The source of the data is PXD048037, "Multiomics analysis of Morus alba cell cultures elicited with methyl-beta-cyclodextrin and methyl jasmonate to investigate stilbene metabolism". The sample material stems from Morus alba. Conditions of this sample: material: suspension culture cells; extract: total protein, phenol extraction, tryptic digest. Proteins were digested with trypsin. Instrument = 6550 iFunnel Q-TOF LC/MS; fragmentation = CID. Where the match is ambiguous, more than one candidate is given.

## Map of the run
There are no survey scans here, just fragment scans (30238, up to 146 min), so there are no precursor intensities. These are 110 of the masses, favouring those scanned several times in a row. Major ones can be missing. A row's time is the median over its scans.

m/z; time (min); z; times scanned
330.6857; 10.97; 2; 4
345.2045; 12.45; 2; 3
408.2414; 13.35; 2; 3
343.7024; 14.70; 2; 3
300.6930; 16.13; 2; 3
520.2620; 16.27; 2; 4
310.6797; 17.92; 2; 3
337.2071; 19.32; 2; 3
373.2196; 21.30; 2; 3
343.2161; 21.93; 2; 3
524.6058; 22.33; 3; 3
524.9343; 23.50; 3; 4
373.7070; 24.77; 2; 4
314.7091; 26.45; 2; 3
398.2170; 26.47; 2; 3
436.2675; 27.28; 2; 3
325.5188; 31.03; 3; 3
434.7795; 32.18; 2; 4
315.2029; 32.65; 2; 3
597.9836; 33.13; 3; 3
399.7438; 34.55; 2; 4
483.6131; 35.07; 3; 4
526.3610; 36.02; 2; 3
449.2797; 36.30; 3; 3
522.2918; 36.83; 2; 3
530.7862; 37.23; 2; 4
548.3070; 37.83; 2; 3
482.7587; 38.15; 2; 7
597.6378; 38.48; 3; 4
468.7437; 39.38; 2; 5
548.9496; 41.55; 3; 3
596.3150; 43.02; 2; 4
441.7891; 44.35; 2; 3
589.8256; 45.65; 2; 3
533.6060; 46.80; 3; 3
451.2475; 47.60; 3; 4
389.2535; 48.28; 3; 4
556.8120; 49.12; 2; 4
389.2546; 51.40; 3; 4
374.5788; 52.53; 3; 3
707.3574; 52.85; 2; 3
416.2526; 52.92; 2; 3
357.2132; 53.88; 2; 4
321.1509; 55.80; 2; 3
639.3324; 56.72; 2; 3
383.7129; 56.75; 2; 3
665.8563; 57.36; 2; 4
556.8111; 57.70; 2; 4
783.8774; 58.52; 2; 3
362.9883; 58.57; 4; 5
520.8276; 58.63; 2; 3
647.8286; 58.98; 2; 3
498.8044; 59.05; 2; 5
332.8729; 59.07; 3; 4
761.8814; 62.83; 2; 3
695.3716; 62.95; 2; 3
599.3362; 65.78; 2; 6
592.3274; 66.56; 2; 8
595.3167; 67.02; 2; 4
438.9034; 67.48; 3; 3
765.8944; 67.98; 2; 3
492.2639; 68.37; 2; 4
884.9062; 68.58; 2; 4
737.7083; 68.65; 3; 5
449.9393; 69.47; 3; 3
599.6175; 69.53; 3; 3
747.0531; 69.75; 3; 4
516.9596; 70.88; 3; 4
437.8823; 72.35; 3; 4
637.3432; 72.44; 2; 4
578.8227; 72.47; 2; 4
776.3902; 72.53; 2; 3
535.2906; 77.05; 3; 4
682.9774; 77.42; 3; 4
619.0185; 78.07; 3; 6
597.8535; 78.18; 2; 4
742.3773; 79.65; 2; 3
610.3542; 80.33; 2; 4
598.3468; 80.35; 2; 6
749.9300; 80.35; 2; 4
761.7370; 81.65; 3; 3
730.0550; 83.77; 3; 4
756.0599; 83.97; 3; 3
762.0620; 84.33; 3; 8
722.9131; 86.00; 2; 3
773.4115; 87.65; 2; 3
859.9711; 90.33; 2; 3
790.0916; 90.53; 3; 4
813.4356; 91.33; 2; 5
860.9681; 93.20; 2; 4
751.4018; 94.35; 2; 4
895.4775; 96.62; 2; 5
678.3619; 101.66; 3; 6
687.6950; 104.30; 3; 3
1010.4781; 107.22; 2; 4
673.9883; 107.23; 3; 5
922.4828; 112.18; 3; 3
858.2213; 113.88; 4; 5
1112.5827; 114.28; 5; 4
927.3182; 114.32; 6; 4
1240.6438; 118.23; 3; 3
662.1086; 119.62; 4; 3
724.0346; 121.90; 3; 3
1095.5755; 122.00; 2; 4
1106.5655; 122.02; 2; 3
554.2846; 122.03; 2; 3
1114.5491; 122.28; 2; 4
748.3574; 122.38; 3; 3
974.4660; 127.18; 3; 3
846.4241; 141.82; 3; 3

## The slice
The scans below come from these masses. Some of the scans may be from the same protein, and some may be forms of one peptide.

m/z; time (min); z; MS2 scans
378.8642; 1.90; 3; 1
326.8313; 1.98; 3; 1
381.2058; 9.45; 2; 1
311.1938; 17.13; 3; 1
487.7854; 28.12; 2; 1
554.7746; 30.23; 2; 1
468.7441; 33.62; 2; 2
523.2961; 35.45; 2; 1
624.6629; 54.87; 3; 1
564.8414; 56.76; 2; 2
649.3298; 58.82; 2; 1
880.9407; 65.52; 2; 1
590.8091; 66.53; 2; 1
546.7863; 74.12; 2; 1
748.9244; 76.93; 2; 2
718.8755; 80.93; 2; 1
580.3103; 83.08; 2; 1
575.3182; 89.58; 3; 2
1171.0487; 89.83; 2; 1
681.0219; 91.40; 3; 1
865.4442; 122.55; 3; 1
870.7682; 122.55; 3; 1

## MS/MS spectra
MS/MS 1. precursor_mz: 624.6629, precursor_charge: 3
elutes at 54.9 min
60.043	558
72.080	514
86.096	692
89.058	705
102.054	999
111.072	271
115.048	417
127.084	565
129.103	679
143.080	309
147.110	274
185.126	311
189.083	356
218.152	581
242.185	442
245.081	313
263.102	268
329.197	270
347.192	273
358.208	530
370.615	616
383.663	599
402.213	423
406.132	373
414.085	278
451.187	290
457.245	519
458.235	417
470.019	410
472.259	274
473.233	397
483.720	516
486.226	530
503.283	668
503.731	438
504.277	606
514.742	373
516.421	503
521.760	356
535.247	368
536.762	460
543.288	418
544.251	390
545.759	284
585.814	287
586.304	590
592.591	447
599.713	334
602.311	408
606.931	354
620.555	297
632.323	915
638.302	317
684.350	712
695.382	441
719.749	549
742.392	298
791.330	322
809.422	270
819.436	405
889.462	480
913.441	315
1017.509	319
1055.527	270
Ion assignments:
y1 +K 147.110
y2 +A 218.152
y3 +E 347.192
y5 +GV 503.283
y6 +E 632.323
y9 +ASV 889.462
y11 +GA 1017.509
b2 +LA 185.126
b6 684.350
y1-H2O 129.103
y12-H2O 2+ 585.814
y12-NH3 2+ 586.304
Imm-S 60.043
Imm-V 72.080
Imm-L/I 86.096
Imm-E 102.054
Leading candidate: LAEEIQK[Carbamyl]GAASVEGVEAK, 80%
Protein: NAD(P)H dehydrogenase (quinone) (L484_004996, W9S6S3, Morus notabilis), if the peptide is right

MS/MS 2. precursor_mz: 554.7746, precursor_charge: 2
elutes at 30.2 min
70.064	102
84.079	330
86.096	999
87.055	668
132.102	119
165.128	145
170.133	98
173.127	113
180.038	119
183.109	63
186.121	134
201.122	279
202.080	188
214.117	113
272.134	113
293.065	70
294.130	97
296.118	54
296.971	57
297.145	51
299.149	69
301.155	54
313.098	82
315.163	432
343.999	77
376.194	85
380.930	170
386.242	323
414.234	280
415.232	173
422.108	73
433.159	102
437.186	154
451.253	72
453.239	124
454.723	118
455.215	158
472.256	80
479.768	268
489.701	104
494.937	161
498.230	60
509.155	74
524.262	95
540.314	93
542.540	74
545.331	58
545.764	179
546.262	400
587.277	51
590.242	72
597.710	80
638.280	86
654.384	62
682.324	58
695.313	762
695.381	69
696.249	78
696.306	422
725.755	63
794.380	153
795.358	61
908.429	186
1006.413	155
Ion assignments:
y5 638.280
y6 +G 695.313
y7 +V 794.380
y8 +N 908.429
y8 2+ 454.723
y9 2+ +S 498.230
b2 +LS 201.122
b3 +N 315.163
b4 +V 414.234
y2-NH3 272.134
b5-H2O 453.239
a2 173.127
a4 386.242
precursor-H2O 2+ 545.764
precursor-NH3 2+ 546.262
int(SN) 202.080
int(NV) 214.117
Imm-L/I 86.096
Imm-N 87.055
Leading candidate: LSNVGDSFNR, 99%
Protein: Glycine-rich RNA-binding protein 2 (L484_004070, W9QHY3, Morus notabilis)

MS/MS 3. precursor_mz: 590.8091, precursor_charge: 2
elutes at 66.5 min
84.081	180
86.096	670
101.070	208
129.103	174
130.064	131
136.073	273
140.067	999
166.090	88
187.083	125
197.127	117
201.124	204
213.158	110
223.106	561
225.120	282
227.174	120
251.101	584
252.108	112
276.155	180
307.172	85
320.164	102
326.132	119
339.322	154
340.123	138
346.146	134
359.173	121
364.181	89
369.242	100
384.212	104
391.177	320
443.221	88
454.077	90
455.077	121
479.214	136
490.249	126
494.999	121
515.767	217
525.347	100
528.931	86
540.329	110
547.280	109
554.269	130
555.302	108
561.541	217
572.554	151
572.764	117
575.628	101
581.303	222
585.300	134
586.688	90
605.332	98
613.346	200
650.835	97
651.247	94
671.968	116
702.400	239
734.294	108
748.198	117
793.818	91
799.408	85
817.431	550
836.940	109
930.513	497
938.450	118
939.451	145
Ion assignments:
y2 +EK 276.155
y3 +D 391.177
y4 +V 490.249
y6 +LV 702.400
y7 +D 817.431
y8 +L 930.513
b2 +SY 251.101
b3 +L 364.181
b4 +D 479.214
y1-H2O 129.103
y7-H2O 799.408
a2 223.106
Imm-K-NH3 84.081
Imm-L/I 86.096
Leading candidate: SYLDLVVDEK, 99%
Protein: Putative 26S proteasome non-ATPase regulatory subunit 7 (L484_026375, W9R630, Morus notabilis)

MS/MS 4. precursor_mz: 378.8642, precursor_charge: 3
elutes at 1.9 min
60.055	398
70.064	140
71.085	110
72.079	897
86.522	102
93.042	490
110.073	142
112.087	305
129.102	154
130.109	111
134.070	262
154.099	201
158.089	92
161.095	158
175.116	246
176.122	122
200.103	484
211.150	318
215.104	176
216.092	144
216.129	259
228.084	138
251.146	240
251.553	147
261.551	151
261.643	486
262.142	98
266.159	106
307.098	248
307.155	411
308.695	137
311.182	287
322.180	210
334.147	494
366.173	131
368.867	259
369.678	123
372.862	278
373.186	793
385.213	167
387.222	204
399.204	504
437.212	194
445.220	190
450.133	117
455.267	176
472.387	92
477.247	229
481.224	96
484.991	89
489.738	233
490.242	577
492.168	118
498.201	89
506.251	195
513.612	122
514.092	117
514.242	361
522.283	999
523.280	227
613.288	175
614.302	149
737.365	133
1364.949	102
Ion assignments:
y1 +R 175.116
y3 +HS 399.204
y4 +D 514.242
y5 2+ +V 307.155
y8 2+ +VEH 489.738
b3 +RVE 385.213
b4 +H 522.283
b4 2+ 261.643
b5 2+ +V 311.182
b7 2+ +DH 437.212
y1-NH3 158.089
y8-NH3 2+ 481.224
precursor-H2O 3+ 372.862
precursor-NH3 3+ 373.186
int(VEH) 366.173
Imm-V 72.079
Imm-H 110.073
Imm-R-NH3 112.087
Leading candidate: RVEHVDHSR, 99%
Protein: monodehydroascorbate reductase (NADH) (L484_013778, W9QI51, Morus notabilis)

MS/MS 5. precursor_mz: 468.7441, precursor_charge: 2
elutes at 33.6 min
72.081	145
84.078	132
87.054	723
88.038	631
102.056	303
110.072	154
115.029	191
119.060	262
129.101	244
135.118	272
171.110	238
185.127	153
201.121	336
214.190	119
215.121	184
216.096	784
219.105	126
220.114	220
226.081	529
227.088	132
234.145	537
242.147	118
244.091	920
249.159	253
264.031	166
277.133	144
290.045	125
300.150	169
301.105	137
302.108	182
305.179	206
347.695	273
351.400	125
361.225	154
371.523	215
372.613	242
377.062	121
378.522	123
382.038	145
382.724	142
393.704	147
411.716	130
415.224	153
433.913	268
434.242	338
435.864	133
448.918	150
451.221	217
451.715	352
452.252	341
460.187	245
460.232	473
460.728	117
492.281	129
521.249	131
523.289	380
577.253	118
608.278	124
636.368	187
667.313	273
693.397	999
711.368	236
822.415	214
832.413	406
Ion assignments:
y2 +SK 234.145
y3 +A 305.179
y4 +F 452.252
y5 +A 523.289
y6 +L 636.368
y7 +G 693.397
y8 2+ +E 411.716
b2 +NE 244.091
y1-H2O 129.101
y4-H2O 434.242
b2-H2O 226.081
a1 87.054
a2 216.096
precursor-NH3 2+ 460.232
int(GLA) 242.147
Imm-E 102.056
Leading candidate: NEGLAFASK, 99%
Protein: monodehydroascorbate reductase (NADH) (L484_013778, W9QI51, Morus notabilis)

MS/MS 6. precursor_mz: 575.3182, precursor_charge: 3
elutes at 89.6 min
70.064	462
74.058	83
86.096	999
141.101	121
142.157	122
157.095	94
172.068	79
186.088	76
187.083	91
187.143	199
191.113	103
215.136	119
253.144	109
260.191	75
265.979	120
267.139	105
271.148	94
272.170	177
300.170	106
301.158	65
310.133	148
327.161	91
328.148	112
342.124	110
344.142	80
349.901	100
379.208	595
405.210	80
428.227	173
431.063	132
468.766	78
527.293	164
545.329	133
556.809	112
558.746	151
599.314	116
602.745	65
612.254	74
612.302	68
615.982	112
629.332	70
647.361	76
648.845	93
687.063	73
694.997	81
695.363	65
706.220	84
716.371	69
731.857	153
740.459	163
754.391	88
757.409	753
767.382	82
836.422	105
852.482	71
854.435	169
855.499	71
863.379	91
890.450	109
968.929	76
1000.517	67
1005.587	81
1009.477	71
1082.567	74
Ion assignments:
y5 545.329
y7 +PD 757.409
y7 2+ 379.208
y11 2+ 599.314
y12 2+ +V 648.845
b2 +LW 300.170
b3 +Q 428.227
b4 +V 527.293
b7 +PET 854.435
y8-H2O 852.482
y10-H2O 1082.567
b7-H2O 836.422
a2 272.170
int(TL-CO) 187.143
int(TL) 215.136
int(PET) 328.148
int(DEV) 344.142
Imm-P 70.064
Imm-L/I 86.096
Leading candidate: LWQVPETLPDEVLGK, 90%
Protein: NAD(P)H dehydrogenase (quinone) (L484_004996, W9S6S3, Morus notabilis)

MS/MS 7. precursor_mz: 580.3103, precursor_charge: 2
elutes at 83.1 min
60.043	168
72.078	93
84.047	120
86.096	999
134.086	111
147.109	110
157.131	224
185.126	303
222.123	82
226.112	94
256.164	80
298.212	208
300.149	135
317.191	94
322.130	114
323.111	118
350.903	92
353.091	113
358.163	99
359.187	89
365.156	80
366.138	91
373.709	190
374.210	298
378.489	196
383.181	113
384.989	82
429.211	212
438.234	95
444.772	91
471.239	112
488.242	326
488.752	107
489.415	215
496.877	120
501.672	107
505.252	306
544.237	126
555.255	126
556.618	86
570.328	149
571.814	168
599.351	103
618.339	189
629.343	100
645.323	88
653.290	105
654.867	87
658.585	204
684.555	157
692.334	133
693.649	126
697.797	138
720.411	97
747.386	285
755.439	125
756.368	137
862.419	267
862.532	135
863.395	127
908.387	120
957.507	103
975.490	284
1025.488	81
Ion assignments:
y3 +AAR 317.191
y4 +G 374.210
y5 +M 505.252
y6 +L 618.339
y7 +E 747.386
y8 +D 862.419
y9 +L 975.490
y9 2+ 488.242
b2 +AL 185.126
b3 +L 298.212
a2 157.131
int(LLDE) 471.239
Imm-L/I 86.096
Leading candidate: ALLDELMGAAR, 99%
Protein: Luc7-like protein 3 (L484_001267, W9SDJ6, Morus notabilis)

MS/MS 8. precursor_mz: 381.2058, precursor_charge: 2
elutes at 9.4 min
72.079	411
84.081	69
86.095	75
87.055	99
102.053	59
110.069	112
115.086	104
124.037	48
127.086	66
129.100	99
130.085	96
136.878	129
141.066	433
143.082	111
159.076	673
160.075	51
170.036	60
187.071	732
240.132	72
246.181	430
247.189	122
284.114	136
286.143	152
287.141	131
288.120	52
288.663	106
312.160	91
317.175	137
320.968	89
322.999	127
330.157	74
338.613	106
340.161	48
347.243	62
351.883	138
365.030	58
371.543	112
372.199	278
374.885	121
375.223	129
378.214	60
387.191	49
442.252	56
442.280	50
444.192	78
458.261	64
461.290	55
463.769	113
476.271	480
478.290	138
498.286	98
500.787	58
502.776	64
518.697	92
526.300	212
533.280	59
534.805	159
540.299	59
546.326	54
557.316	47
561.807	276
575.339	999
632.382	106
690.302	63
Ion assignments:
y2 +VK 246.181
y3 +E 375.223
y4 +T 476.271
y5 +V 575.339
b2 +GE 187.071
b3 +V 286.143
b4 +T 387.191
y1-NH3 130.085
y4-H2O 458.261
a2 159.076
precursor-H2O 2+ 372.199
Imm-V 72.079
Imm-K-NH3 84.081
Leading candidate: GEVTEVK, 85%
Protein: monodehydroascorbate reductase (NADH) (L484_013778, W9QI51, Morus notabilis)

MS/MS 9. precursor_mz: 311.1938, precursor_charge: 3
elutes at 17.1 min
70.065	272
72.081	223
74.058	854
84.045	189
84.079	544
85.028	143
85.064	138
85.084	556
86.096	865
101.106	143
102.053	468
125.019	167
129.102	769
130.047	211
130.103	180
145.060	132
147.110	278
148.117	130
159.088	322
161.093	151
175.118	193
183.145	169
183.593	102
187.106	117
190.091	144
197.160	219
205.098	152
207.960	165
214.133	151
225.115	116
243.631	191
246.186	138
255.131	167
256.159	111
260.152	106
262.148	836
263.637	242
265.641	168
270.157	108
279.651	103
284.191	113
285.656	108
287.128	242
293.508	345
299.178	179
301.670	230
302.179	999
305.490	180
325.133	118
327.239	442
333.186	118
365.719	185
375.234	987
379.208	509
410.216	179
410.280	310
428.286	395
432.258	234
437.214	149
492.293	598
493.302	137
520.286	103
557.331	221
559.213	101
Ion assignments:
y1 +R 175.118
y2 +S 262.148
y3 +L 375.234
b3 +KVV 327.239
b4 +T 428.286
b5 +E 557.331
b4-H2O 410.280
a1 101.106
Imm-V 72.081
Imm-E-H2O 84.045
Imm-L/I 86.096
Leading candidate: KVVTELSR, 90%
Protein: Chaperone protein (L484_004713, W9RSC3, Morus notabilis)

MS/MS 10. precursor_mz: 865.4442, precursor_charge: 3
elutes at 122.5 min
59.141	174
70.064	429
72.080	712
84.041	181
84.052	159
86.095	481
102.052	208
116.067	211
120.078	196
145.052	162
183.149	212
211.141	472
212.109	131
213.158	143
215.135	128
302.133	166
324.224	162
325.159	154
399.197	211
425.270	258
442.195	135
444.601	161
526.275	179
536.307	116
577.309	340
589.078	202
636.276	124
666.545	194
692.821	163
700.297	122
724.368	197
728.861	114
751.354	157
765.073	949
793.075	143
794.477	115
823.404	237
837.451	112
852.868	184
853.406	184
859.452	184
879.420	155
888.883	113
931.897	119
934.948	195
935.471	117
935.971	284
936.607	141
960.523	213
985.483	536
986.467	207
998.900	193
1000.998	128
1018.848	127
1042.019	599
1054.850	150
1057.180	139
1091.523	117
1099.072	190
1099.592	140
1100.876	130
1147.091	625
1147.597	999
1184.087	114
Ion assignments:
y5 577.309
y6 +F 724.368
y7 +L 837.451
y17 2+ 934.948
y18 2+ +T 985.483
y19 2+ +I 1042.019
y21 2+ +PI 1147.091
b3 +SDV 302.133
precursor-H2O 3+ 859.452
int(PII) 324.224
int(PIIT) 425.270
Imm-P 70.064
Imm-V 72.080
Imm-L/I 86.095
Imm-F 120.078
y21 2+ 13C 1147.597
Leading candidate: SDVPIITPNELAEADGLLFGFPTR + a sodium ion in place of a proton (+21.982 Da) (site open), 40%
Protein: NAD(P)H dehydrogenase (quinone) (L484_004996, W9S6S3, Morus notabilis), if the peptide is right

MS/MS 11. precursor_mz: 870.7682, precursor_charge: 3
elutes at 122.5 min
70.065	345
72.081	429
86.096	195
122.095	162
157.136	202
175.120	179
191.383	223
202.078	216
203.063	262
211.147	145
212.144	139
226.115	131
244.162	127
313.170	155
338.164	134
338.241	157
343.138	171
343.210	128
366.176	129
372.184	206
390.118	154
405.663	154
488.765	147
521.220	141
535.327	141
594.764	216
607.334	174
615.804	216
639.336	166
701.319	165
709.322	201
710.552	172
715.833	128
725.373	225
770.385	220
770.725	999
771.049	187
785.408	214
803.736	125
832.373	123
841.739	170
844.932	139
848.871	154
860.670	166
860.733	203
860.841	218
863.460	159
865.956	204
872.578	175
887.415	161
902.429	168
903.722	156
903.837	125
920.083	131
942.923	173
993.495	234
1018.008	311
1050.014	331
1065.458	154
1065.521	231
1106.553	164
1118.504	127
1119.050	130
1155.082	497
Ion assignments:
y1 +R 175.120
y19 2+ 1050.014
y20 2+ +I 1106.553
y21 2+ +P 1155.082
y21 3+ 770.385
b2 +SD 203.063
Imm-P 70.065
Imm-V 72.081
Imm-L/I 86.096
Leading candidate: SDVPIITPNELAEADGLLFGFPTR with a potassium ion in place of a proton (+37.956 Da) (unlocalised), 20%; alternatively HSYSTSFTSVHGERPSAEYAKLR, 5%
More than one peptide fits the precursor and some of the fragments.
Protein: NAD(P)H dehydrogenase (quinone) (L484_004996, W9S6S3, Morus notabilis), if the peptide is right

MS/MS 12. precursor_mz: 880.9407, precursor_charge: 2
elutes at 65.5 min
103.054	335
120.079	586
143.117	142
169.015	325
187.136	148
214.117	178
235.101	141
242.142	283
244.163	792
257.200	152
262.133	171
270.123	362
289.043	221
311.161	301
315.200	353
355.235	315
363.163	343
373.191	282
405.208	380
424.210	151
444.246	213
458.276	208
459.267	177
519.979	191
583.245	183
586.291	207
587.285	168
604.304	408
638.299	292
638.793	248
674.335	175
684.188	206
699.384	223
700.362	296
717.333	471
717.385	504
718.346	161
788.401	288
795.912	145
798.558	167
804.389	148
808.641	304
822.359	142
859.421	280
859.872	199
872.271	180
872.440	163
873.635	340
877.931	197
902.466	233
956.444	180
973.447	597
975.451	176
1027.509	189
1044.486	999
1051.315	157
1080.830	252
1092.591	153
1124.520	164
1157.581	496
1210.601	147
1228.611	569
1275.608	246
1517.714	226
Ion assignments:
y2 +PK 244.163
y3 +A 315.200
y4 +E 444.246
y7 +GSE 717.333
y9 +AA 859.421
y10 +N 973.447
y11 +A 1044.486
y12 +I 1157.581
y13 +A 1228.611
b4 405.208
b6 +QA 604.304
b7 +I 717.385
b9 +AN 902.466
b16 1517.714
y13-H2O 1210.601
b6-H2O 586.291
b6-NH3 587.285
b7-H2O 699.384
b7-NH3 700.362
b11-NH3 1027.509
a2 143.117
precursor-NH3 2+ 872.440
int(FSQ) 363.163
Imm-F 120.079
Leading candidate: GIFSQAIANAAGSEEAPK, 99%
Protein: Chaperone protein (L484_004713, W9RSC3, Morus notabilis)

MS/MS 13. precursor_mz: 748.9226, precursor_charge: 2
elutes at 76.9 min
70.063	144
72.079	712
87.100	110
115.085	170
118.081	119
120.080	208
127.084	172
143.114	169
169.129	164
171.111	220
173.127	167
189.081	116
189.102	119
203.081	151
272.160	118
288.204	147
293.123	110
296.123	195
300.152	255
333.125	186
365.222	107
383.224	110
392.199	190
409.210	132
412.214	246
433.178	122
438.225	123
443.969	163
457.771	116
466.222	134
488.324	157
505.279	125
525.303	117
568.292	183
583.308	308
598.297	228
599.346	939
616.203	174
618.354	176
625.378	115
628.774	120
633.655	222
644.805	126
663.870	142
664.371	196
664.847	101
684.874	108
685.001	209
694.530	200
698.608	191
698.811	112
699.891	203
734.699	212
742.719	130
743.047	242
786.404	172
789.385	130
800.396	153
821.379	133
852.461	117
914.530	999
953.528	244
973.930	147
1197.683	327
Ion assignments:
y2 +LR 288.204
y4 +SI 488.324
y8 914.530
y8 2+ 457.771
y11 +PSV 1197.683
y11 2+ 599.346
y12 2+ +E 663.870
b2 +VA 171.111
b3 +E 300.152
b6 +PSV 583.308
b5-H2O 466.222
a3 272.160
Imm-P 70.063
Imm-V 72.079
y12 2+ 13C 664.371
Leading candidate: VAEPSVPDTISILR, 50%
Protein: Chaperone protein (L484_004713, W9RSC3, Morus notabilis), if the peptide is right

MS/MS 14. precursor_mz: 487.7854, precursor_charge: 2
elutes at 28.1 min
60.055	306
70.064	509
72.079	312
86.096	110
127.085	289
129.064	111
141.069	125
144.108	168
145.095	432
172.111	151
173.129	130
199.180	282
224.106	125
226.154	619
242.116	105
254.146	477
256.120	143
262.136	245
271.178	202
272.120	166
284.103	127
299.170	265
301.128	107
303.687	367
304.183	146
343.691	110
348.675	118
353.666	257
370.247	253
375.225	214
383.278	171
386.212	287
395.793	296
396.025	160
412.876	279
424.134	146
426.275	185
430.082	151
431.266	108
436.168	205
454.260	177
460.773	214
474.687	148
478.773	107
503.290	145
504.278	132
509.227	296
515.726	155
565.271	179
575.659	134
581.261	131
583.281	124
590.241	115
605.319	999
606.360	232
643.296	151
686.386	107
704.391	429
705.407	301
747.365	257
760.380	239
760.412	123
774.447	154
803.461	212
Ion assignments:
y4 504.278
y5 +T 605.319
y6 +V 704.391
y7 +V 803.461
b2 +K[Carbamyl]V 271.178
b3 +V 370.247
y6-H2O 686.386
y6-H2O 2+ 343.691
b2-NH3 254.146
b4-NH3 454.260
precursor-H2O 2+ 478.773
Imm-V 72.079
Imm-L/I 86.096
Leading candidate: K[Carbamyl]VVTELSR, 90%
Protein: Chaperone protein (L484_004713, W9RSC3, Morus notabilis)

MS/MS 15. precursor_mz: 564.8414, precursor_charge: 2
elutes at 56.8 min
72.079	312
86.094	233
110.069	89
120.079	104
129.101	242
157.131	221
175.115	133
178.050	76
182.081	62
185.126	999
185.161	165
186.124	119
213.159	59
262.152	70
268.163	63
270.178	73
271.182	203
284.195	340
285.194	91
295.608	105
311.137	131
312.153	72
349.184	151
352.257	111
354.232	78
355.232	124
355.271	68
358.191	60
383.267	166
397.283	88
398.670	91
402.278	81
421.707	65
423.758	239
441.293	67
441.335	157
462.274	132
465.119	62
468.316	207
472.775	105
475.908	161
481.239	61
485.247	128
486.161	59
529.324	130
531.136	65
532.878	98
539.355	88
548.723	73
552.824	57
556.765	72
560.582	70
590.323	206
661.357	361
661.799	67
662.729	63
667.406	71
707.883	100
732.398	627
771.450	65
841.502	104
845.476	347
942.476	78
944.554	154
Ion assignments:
y2 +SR 262.152
y3 +S 349.184
y4 +L 462.274
y5 +Q 590.323
y6 +A 661.357
y7 +A 732.398
y8 +I 845.476
y9 +V 944.554
y9 2+ 472.775
y10 2+ +L 529.324
b2 +AL 185.126
b3 +V 284.195
b4 +I 397.283
b5 +A 468.316
b6 +A 539.355
b7 +Q 667.406
y7-NH3 2+ 358.191
a2 157.131
int(LV) 213.159
int(VIAA) 355.232
Imm-V 72.079
Imm-L/I 86.094
Leading candidate: ALVIAAQLSSR, 99%
Protein: Chaperone protein (L484_004713, W9RSC3, Morus notabilis)

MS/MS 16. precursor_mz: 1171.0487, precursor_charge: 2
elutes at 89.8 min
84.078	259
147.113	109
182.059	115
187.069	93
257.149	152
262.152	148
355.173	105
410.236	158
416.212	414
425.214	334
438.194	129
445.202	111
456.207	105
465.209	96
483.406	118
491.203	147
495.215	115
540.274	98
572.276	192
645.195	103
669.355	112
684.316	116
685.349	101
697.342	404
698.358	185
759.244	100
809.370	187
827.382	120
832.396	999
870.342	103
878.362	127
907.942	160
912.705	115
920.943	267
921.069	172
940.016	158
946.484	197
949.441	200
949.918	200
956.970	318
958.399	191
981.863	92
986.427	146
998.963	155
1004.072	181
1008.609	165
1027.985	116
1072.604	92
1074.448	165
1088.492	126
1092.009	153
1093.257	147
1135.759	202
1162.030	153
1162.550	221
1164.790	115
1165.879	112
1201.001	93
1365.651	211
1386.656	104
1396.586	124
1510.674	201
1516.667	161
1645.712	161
Ion assignments:
y2 +SR 262.152
y3 +Y 425.214
y4 +F 572.276
y6 +PY 832.396
y10 1386.656
y14 2+ 920.943
y15 2+ +G 949.441
y16 2+ +V 998.963
y18 2+ +EG 1092.009
b8 697.342
b13 1396.586
a8 669.355
precursor-H2O 2+ 1162.030
Leading candidate: ASEGVGPVEEYDYLPYFYSR, 90%
Protein: monodehydroascorbate reductase (NADH) (L484_013778, W9QI51, Morus notabilis)

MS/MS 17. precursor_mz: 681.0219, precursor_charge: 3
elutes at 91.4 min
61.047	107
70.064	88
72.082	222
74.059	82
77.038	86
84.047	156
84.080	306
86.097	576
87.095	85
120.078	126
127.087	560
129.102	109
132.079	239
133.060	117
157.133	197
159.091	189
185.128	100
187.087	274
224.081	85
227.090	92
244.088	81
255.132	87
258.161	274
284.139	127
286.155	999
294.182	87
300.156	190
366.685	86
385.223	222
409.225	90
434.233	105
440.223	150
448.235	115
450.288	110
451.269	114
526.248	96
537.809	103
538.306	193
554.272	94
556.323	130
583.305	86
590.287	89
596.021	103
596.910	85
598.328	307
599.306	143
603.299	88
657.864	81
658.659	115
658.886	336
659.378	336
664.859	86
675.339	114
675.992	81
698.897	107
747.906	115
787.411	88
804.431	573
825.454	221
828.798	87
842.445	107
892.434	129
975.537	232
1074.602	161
Ion assignments: nothing assigned
Leading candidate: unidentified

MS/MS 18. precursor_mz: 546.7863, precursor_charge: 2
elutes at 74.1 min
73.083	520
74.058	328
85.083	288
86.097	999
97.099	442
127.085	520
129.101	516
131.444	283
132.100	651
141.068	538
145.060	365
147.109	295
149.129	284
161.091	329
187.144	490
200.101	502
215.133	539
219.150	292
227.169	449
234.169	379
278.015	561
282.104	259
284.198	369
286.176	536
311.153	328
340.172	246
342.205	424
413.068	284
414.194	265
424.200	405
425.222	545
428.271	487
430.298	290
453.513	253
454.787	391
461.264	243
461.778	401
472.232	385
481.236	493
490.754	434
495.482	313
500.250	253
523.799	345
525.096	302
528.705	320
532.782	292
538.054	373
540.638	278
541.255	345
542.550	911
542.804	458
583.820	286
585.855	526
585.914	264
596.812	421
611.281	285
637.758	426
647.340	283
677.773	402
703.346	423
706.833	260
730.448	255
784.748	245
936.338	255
Ion assignments: nothing assigned
Leading candidate: unidentified

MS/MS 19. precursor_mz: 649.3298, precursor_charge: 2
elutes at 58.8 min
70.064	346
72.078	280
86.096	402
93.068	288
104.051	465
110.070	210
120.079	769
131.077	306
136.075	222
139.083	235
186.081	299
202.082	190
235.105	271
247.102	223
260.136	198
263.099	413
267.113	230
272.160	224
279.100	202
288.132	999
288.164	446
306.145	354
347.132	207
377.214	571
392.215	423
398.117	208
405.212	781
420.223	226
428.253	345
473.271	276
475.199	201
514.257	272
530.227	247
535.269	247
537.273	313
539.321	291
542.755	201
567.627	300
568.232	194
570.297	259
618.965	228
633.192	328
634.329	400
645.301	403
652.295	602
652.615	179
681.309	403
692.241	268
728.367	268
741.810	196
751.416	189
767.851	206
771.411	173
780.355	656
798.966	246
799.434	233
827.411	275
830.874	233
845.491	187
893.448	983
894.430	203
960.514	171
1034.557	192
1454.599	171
Ion assignments:
y4 537.273
y5 +D 652.295
y6 +Q 780.355
y7 +L 893.448
y9 2+ +FV 570.297
b3 +GTF 306.145
b4 +V 405.212
b3-H2O 288.132
a4 377.214
Imm-V 72.078
Imm-L/I 86.096
Imm-F 120.079
Leading candidate: GTFVLQDSQFR, 99%
Protein: Trafficking protein particle complex subunit 6B (L484_010225, W9RSS2, Morus notabilis)

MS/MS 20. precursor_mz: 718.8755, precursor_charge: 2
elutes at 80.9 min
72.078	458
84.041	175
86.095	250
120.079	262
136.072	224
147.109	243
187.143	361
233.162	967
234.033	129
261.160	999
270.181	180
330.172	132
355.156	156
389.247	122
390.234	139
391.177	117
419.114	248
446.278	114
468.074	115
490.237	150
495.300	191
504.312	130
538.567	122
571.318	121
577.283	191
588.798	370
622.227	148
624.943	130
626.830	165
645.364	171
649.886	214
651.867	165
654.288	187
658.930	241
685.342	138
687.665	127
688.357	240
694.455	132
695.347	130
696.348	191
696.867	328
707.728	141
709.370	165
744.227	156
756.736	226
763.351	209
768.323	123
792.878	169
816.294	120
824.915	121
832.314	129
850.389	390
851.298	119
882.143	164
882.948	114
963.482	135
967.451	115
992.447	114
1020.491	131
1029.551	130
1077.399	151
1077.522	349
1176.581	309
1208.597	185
Ion assignments:
y3 +DEK 391.177
y5 +SV 577.283
y6 +W 763.351
y7 +S 850.389
y8 +L 963.482
y9 +G 1020.491
y10 +G 1077.522
y11 +V 1176.581
y11 2+ 588.798
b2 +LF 261.160
a2 233.162
Imm-V 72.078
Imm-L/I 86.095
Imm-F 120.079
Leading candidate: LFVGGLSWSVDEK, 99%
Protein: Glycine-rich RNA-binding protein 2 (L484_004070, W9QHY3, Morus notabilis)

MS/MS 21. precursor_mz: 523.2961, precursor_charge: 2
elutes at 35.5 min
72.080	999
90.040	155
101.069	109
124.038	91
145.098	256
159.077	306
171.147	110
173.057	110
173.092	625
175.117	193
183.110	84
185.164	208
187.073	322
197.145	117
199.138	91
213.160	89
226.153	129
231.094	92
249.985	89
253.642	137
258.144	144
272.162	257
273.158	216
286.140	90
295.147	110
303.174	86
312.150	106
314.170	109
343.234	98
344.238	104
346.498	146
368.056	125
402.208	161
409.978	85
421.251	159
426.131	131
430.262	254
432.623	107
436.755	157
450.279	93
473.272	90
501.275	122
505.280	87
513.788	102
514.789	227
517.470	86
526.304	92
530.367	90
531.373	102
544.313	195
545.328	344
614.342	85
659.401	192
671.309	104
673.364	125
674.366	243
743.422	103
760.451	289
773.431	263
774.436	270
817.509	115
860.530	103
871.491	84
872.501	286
Relative to scan 8, the neutral mass is about 284.18 Da heavier. The peaks in common include scan 8's b2 and b3. Moved by the same mass: scan 8's y2 to 530.367 (y4 here), y3 to 659.401 (y5 here), y4 to 760.451 (y6 here).
Ion assignments:
y4 530.367
y5 +E 659.401
y6 +T 760.451
y7 2+ +V 430.262
b2 +GE 187.073
b3 +V 286.140
y1-NH3 173.092
y6-NH3 743.422
a2 159.077
a3 258.144
precursor-NH3 2+ 514.789
Imm-V 72.080
Leading candidate: GEVTEVKLK[Carbamyl], 85%; alternatively GEVTEVK[Carbamyl]LK, 5%
The fragments leave the site open.
Protein: monodehydroascorbate reductase (NADH) (L484_013778, W9QI51, Morus notabilis)

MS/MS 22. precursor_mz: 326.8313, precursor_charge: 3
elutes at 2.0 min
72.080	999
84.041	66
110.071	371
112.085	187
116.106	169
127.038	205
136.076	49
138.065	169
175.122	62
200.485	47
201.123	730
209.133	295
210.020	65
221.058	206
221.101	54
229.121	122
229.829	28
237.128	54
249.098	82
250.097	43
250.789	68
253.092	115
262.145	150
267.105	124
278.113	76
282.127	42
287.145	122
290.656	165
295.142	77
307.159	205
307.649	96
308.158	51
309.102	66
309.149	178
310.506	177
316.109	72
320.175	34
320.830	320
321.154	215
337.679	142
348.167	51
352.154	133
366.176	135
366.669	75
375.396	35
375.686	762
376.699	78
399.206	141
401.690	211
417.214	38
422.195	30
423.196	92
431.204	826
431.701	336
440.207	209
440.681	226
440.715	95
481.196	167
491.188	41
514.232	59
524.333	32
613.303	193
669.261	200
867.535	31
Relative to scan 4, this peptide measures about 156.10 Da lighter. Recurring here: scan 4's y1, y3, y4 and y5 2+. Shifted by that mass: that scan's b3 to 229.121 (b2 here), b4 to 366.176 (b3 here).
Ion assignments:
y1 +R 175.122
y3 +HS 399.206
y4 +D 514.232
y5 +V 613.303
y5 2+ 307.159
y6 2+ +H 375.686
y7 2+ +E 440.207
b2 +VE 229.121
b3 +H 366.176
y7-H2O 2+ 431.204
y7-NH3 2+ 431.701
b3-H2O 348.167
a2 201.123
precursor-H2O 3+ 320.830
precursor-NH3 3+ 321.154
int(DH) 253.092
Imm-V 72.080
Imm-H 110.071
Imm-R-NH3 112.085
Leading candidate: VEHVDHSR, 99%
Protein: monodehydroascorbate reductase (NADH) (L484_013778, W9QI51, Morus notabilis)

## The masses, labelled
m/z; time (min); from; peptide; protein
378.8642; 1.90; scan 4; RVEHVDHSR; monodehydroascorbate reductase (NADH) (W9QI51)
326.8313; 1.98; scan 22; VEHVDHSR; monodehydroascorbate reductase (NADH) (W9QI51)
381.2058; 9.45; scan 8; GEVTEVK; monodehydroascorbate reductase (NADH) (W9QI51)
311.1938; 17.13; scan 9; KVVTELSR; Chaperone protein (W9RSC3)
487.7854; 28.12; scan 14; K[Carbamyl]VVTELSR; Chaperone protein (W9RSC3)
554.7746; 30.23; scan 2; LSNVGDSFNR; Glycine-rich RNA-binding protein 2 (W9QHY3)
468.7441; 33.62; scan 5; NEGLAFASK; monodehydroascorbate reductase (NADH) (W9QI51)
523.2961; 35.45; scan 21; GEVTEVKLK[Carbamyl] (site uncertain); monodehydroascorbate reductase (NADH) (W9QI51)
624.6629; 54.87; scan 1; LAEEIQK[Carbamyl]GAASVEGVEAK (uncertain); NAD(P)H dehydrogenase (quinone) (W9S6S3), if the peptide is right
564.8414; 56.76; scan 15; ALVIAAQLSSR; Chaperone protein (W9RSC3)
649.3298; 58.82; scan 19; GTFVLQDSQFR; Trafficking protein particle complex subunit 6B (W9RSS2)
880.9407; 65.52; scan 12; GIFSQAIANAAGSEEAPK; Chaperone protein (W9RSC3)
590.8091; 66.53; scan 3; SYLDLVVDEK; Putative 26S proteasome non-ATPase regulatory subunit 7 (W9R630)
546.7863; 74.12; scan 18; no label; -
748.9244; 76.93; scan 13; VAEPSVPDTISILR (uncertain); Chaperone protein (W9RSC3), if the peptide is right
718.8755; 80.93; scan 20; LFVGGLSWSVDEK; Glycine-rich RNA-binding protein 2 (W9QHY3)
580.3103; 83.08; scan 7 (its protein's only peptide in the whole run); ALLDELMGAAR; Luc7-like protein 3 (W9SDJ6) (rests on one peptide)
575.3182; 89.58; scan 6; LWQVPETLPDEVLGK; NAD(P)H dehydrogenase (quinone) (W9S6S3)
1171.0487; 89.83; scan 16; ASEGVGPVEEYDYLPYFYSR; monodehydroascorbate reductase (NADH) (W9QI51)
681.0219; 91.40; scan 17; no label; -
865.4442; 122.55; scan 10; SDVPIITPNELAEADGLLFGFPTR, carrying a sodium ion in place of a proton (+21.982 Da) at an undetermined site (only a guess); NAD(P)H dehydrogenase (quinone) (W9S6S3), if the peptide is right
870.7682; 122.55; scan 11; SDVPIITPNELAEADGLLFGFPTR and a potassium ion in place of a proton (+37.956 Da), position not fixed by the fragments (only a guess); NAD(P)H dehydrogenase (quinone) (W9S6S3), if the peptide is right

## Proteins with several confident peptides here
- Scans 2 and 20: 2 peptides of Glycine-rich RNA-binding protein 2 (L484_004070, W9QHY3, Morus notabilis). These scans cover residues 54-66 and 142-151 of its 153 residues.
- Scans 4, 5, 8, 16, 21 and 22: 6 peptides of monodehydroascorbate reductase (NADH) (L484_013778, W9QI51, Morus notabilis). These scans cover residues 237-245, 311-319, 331-350 and 453-461 of its 462 residues.
- Scans 9, 12, 14 and 15: 3 peptides of Chaperone protein (L484_004713, W9RSC3, Morus notabilis). These scans cover residues 44-61, 371-381 and 826-833 of its 911 residues. Scan 13 may belong here too.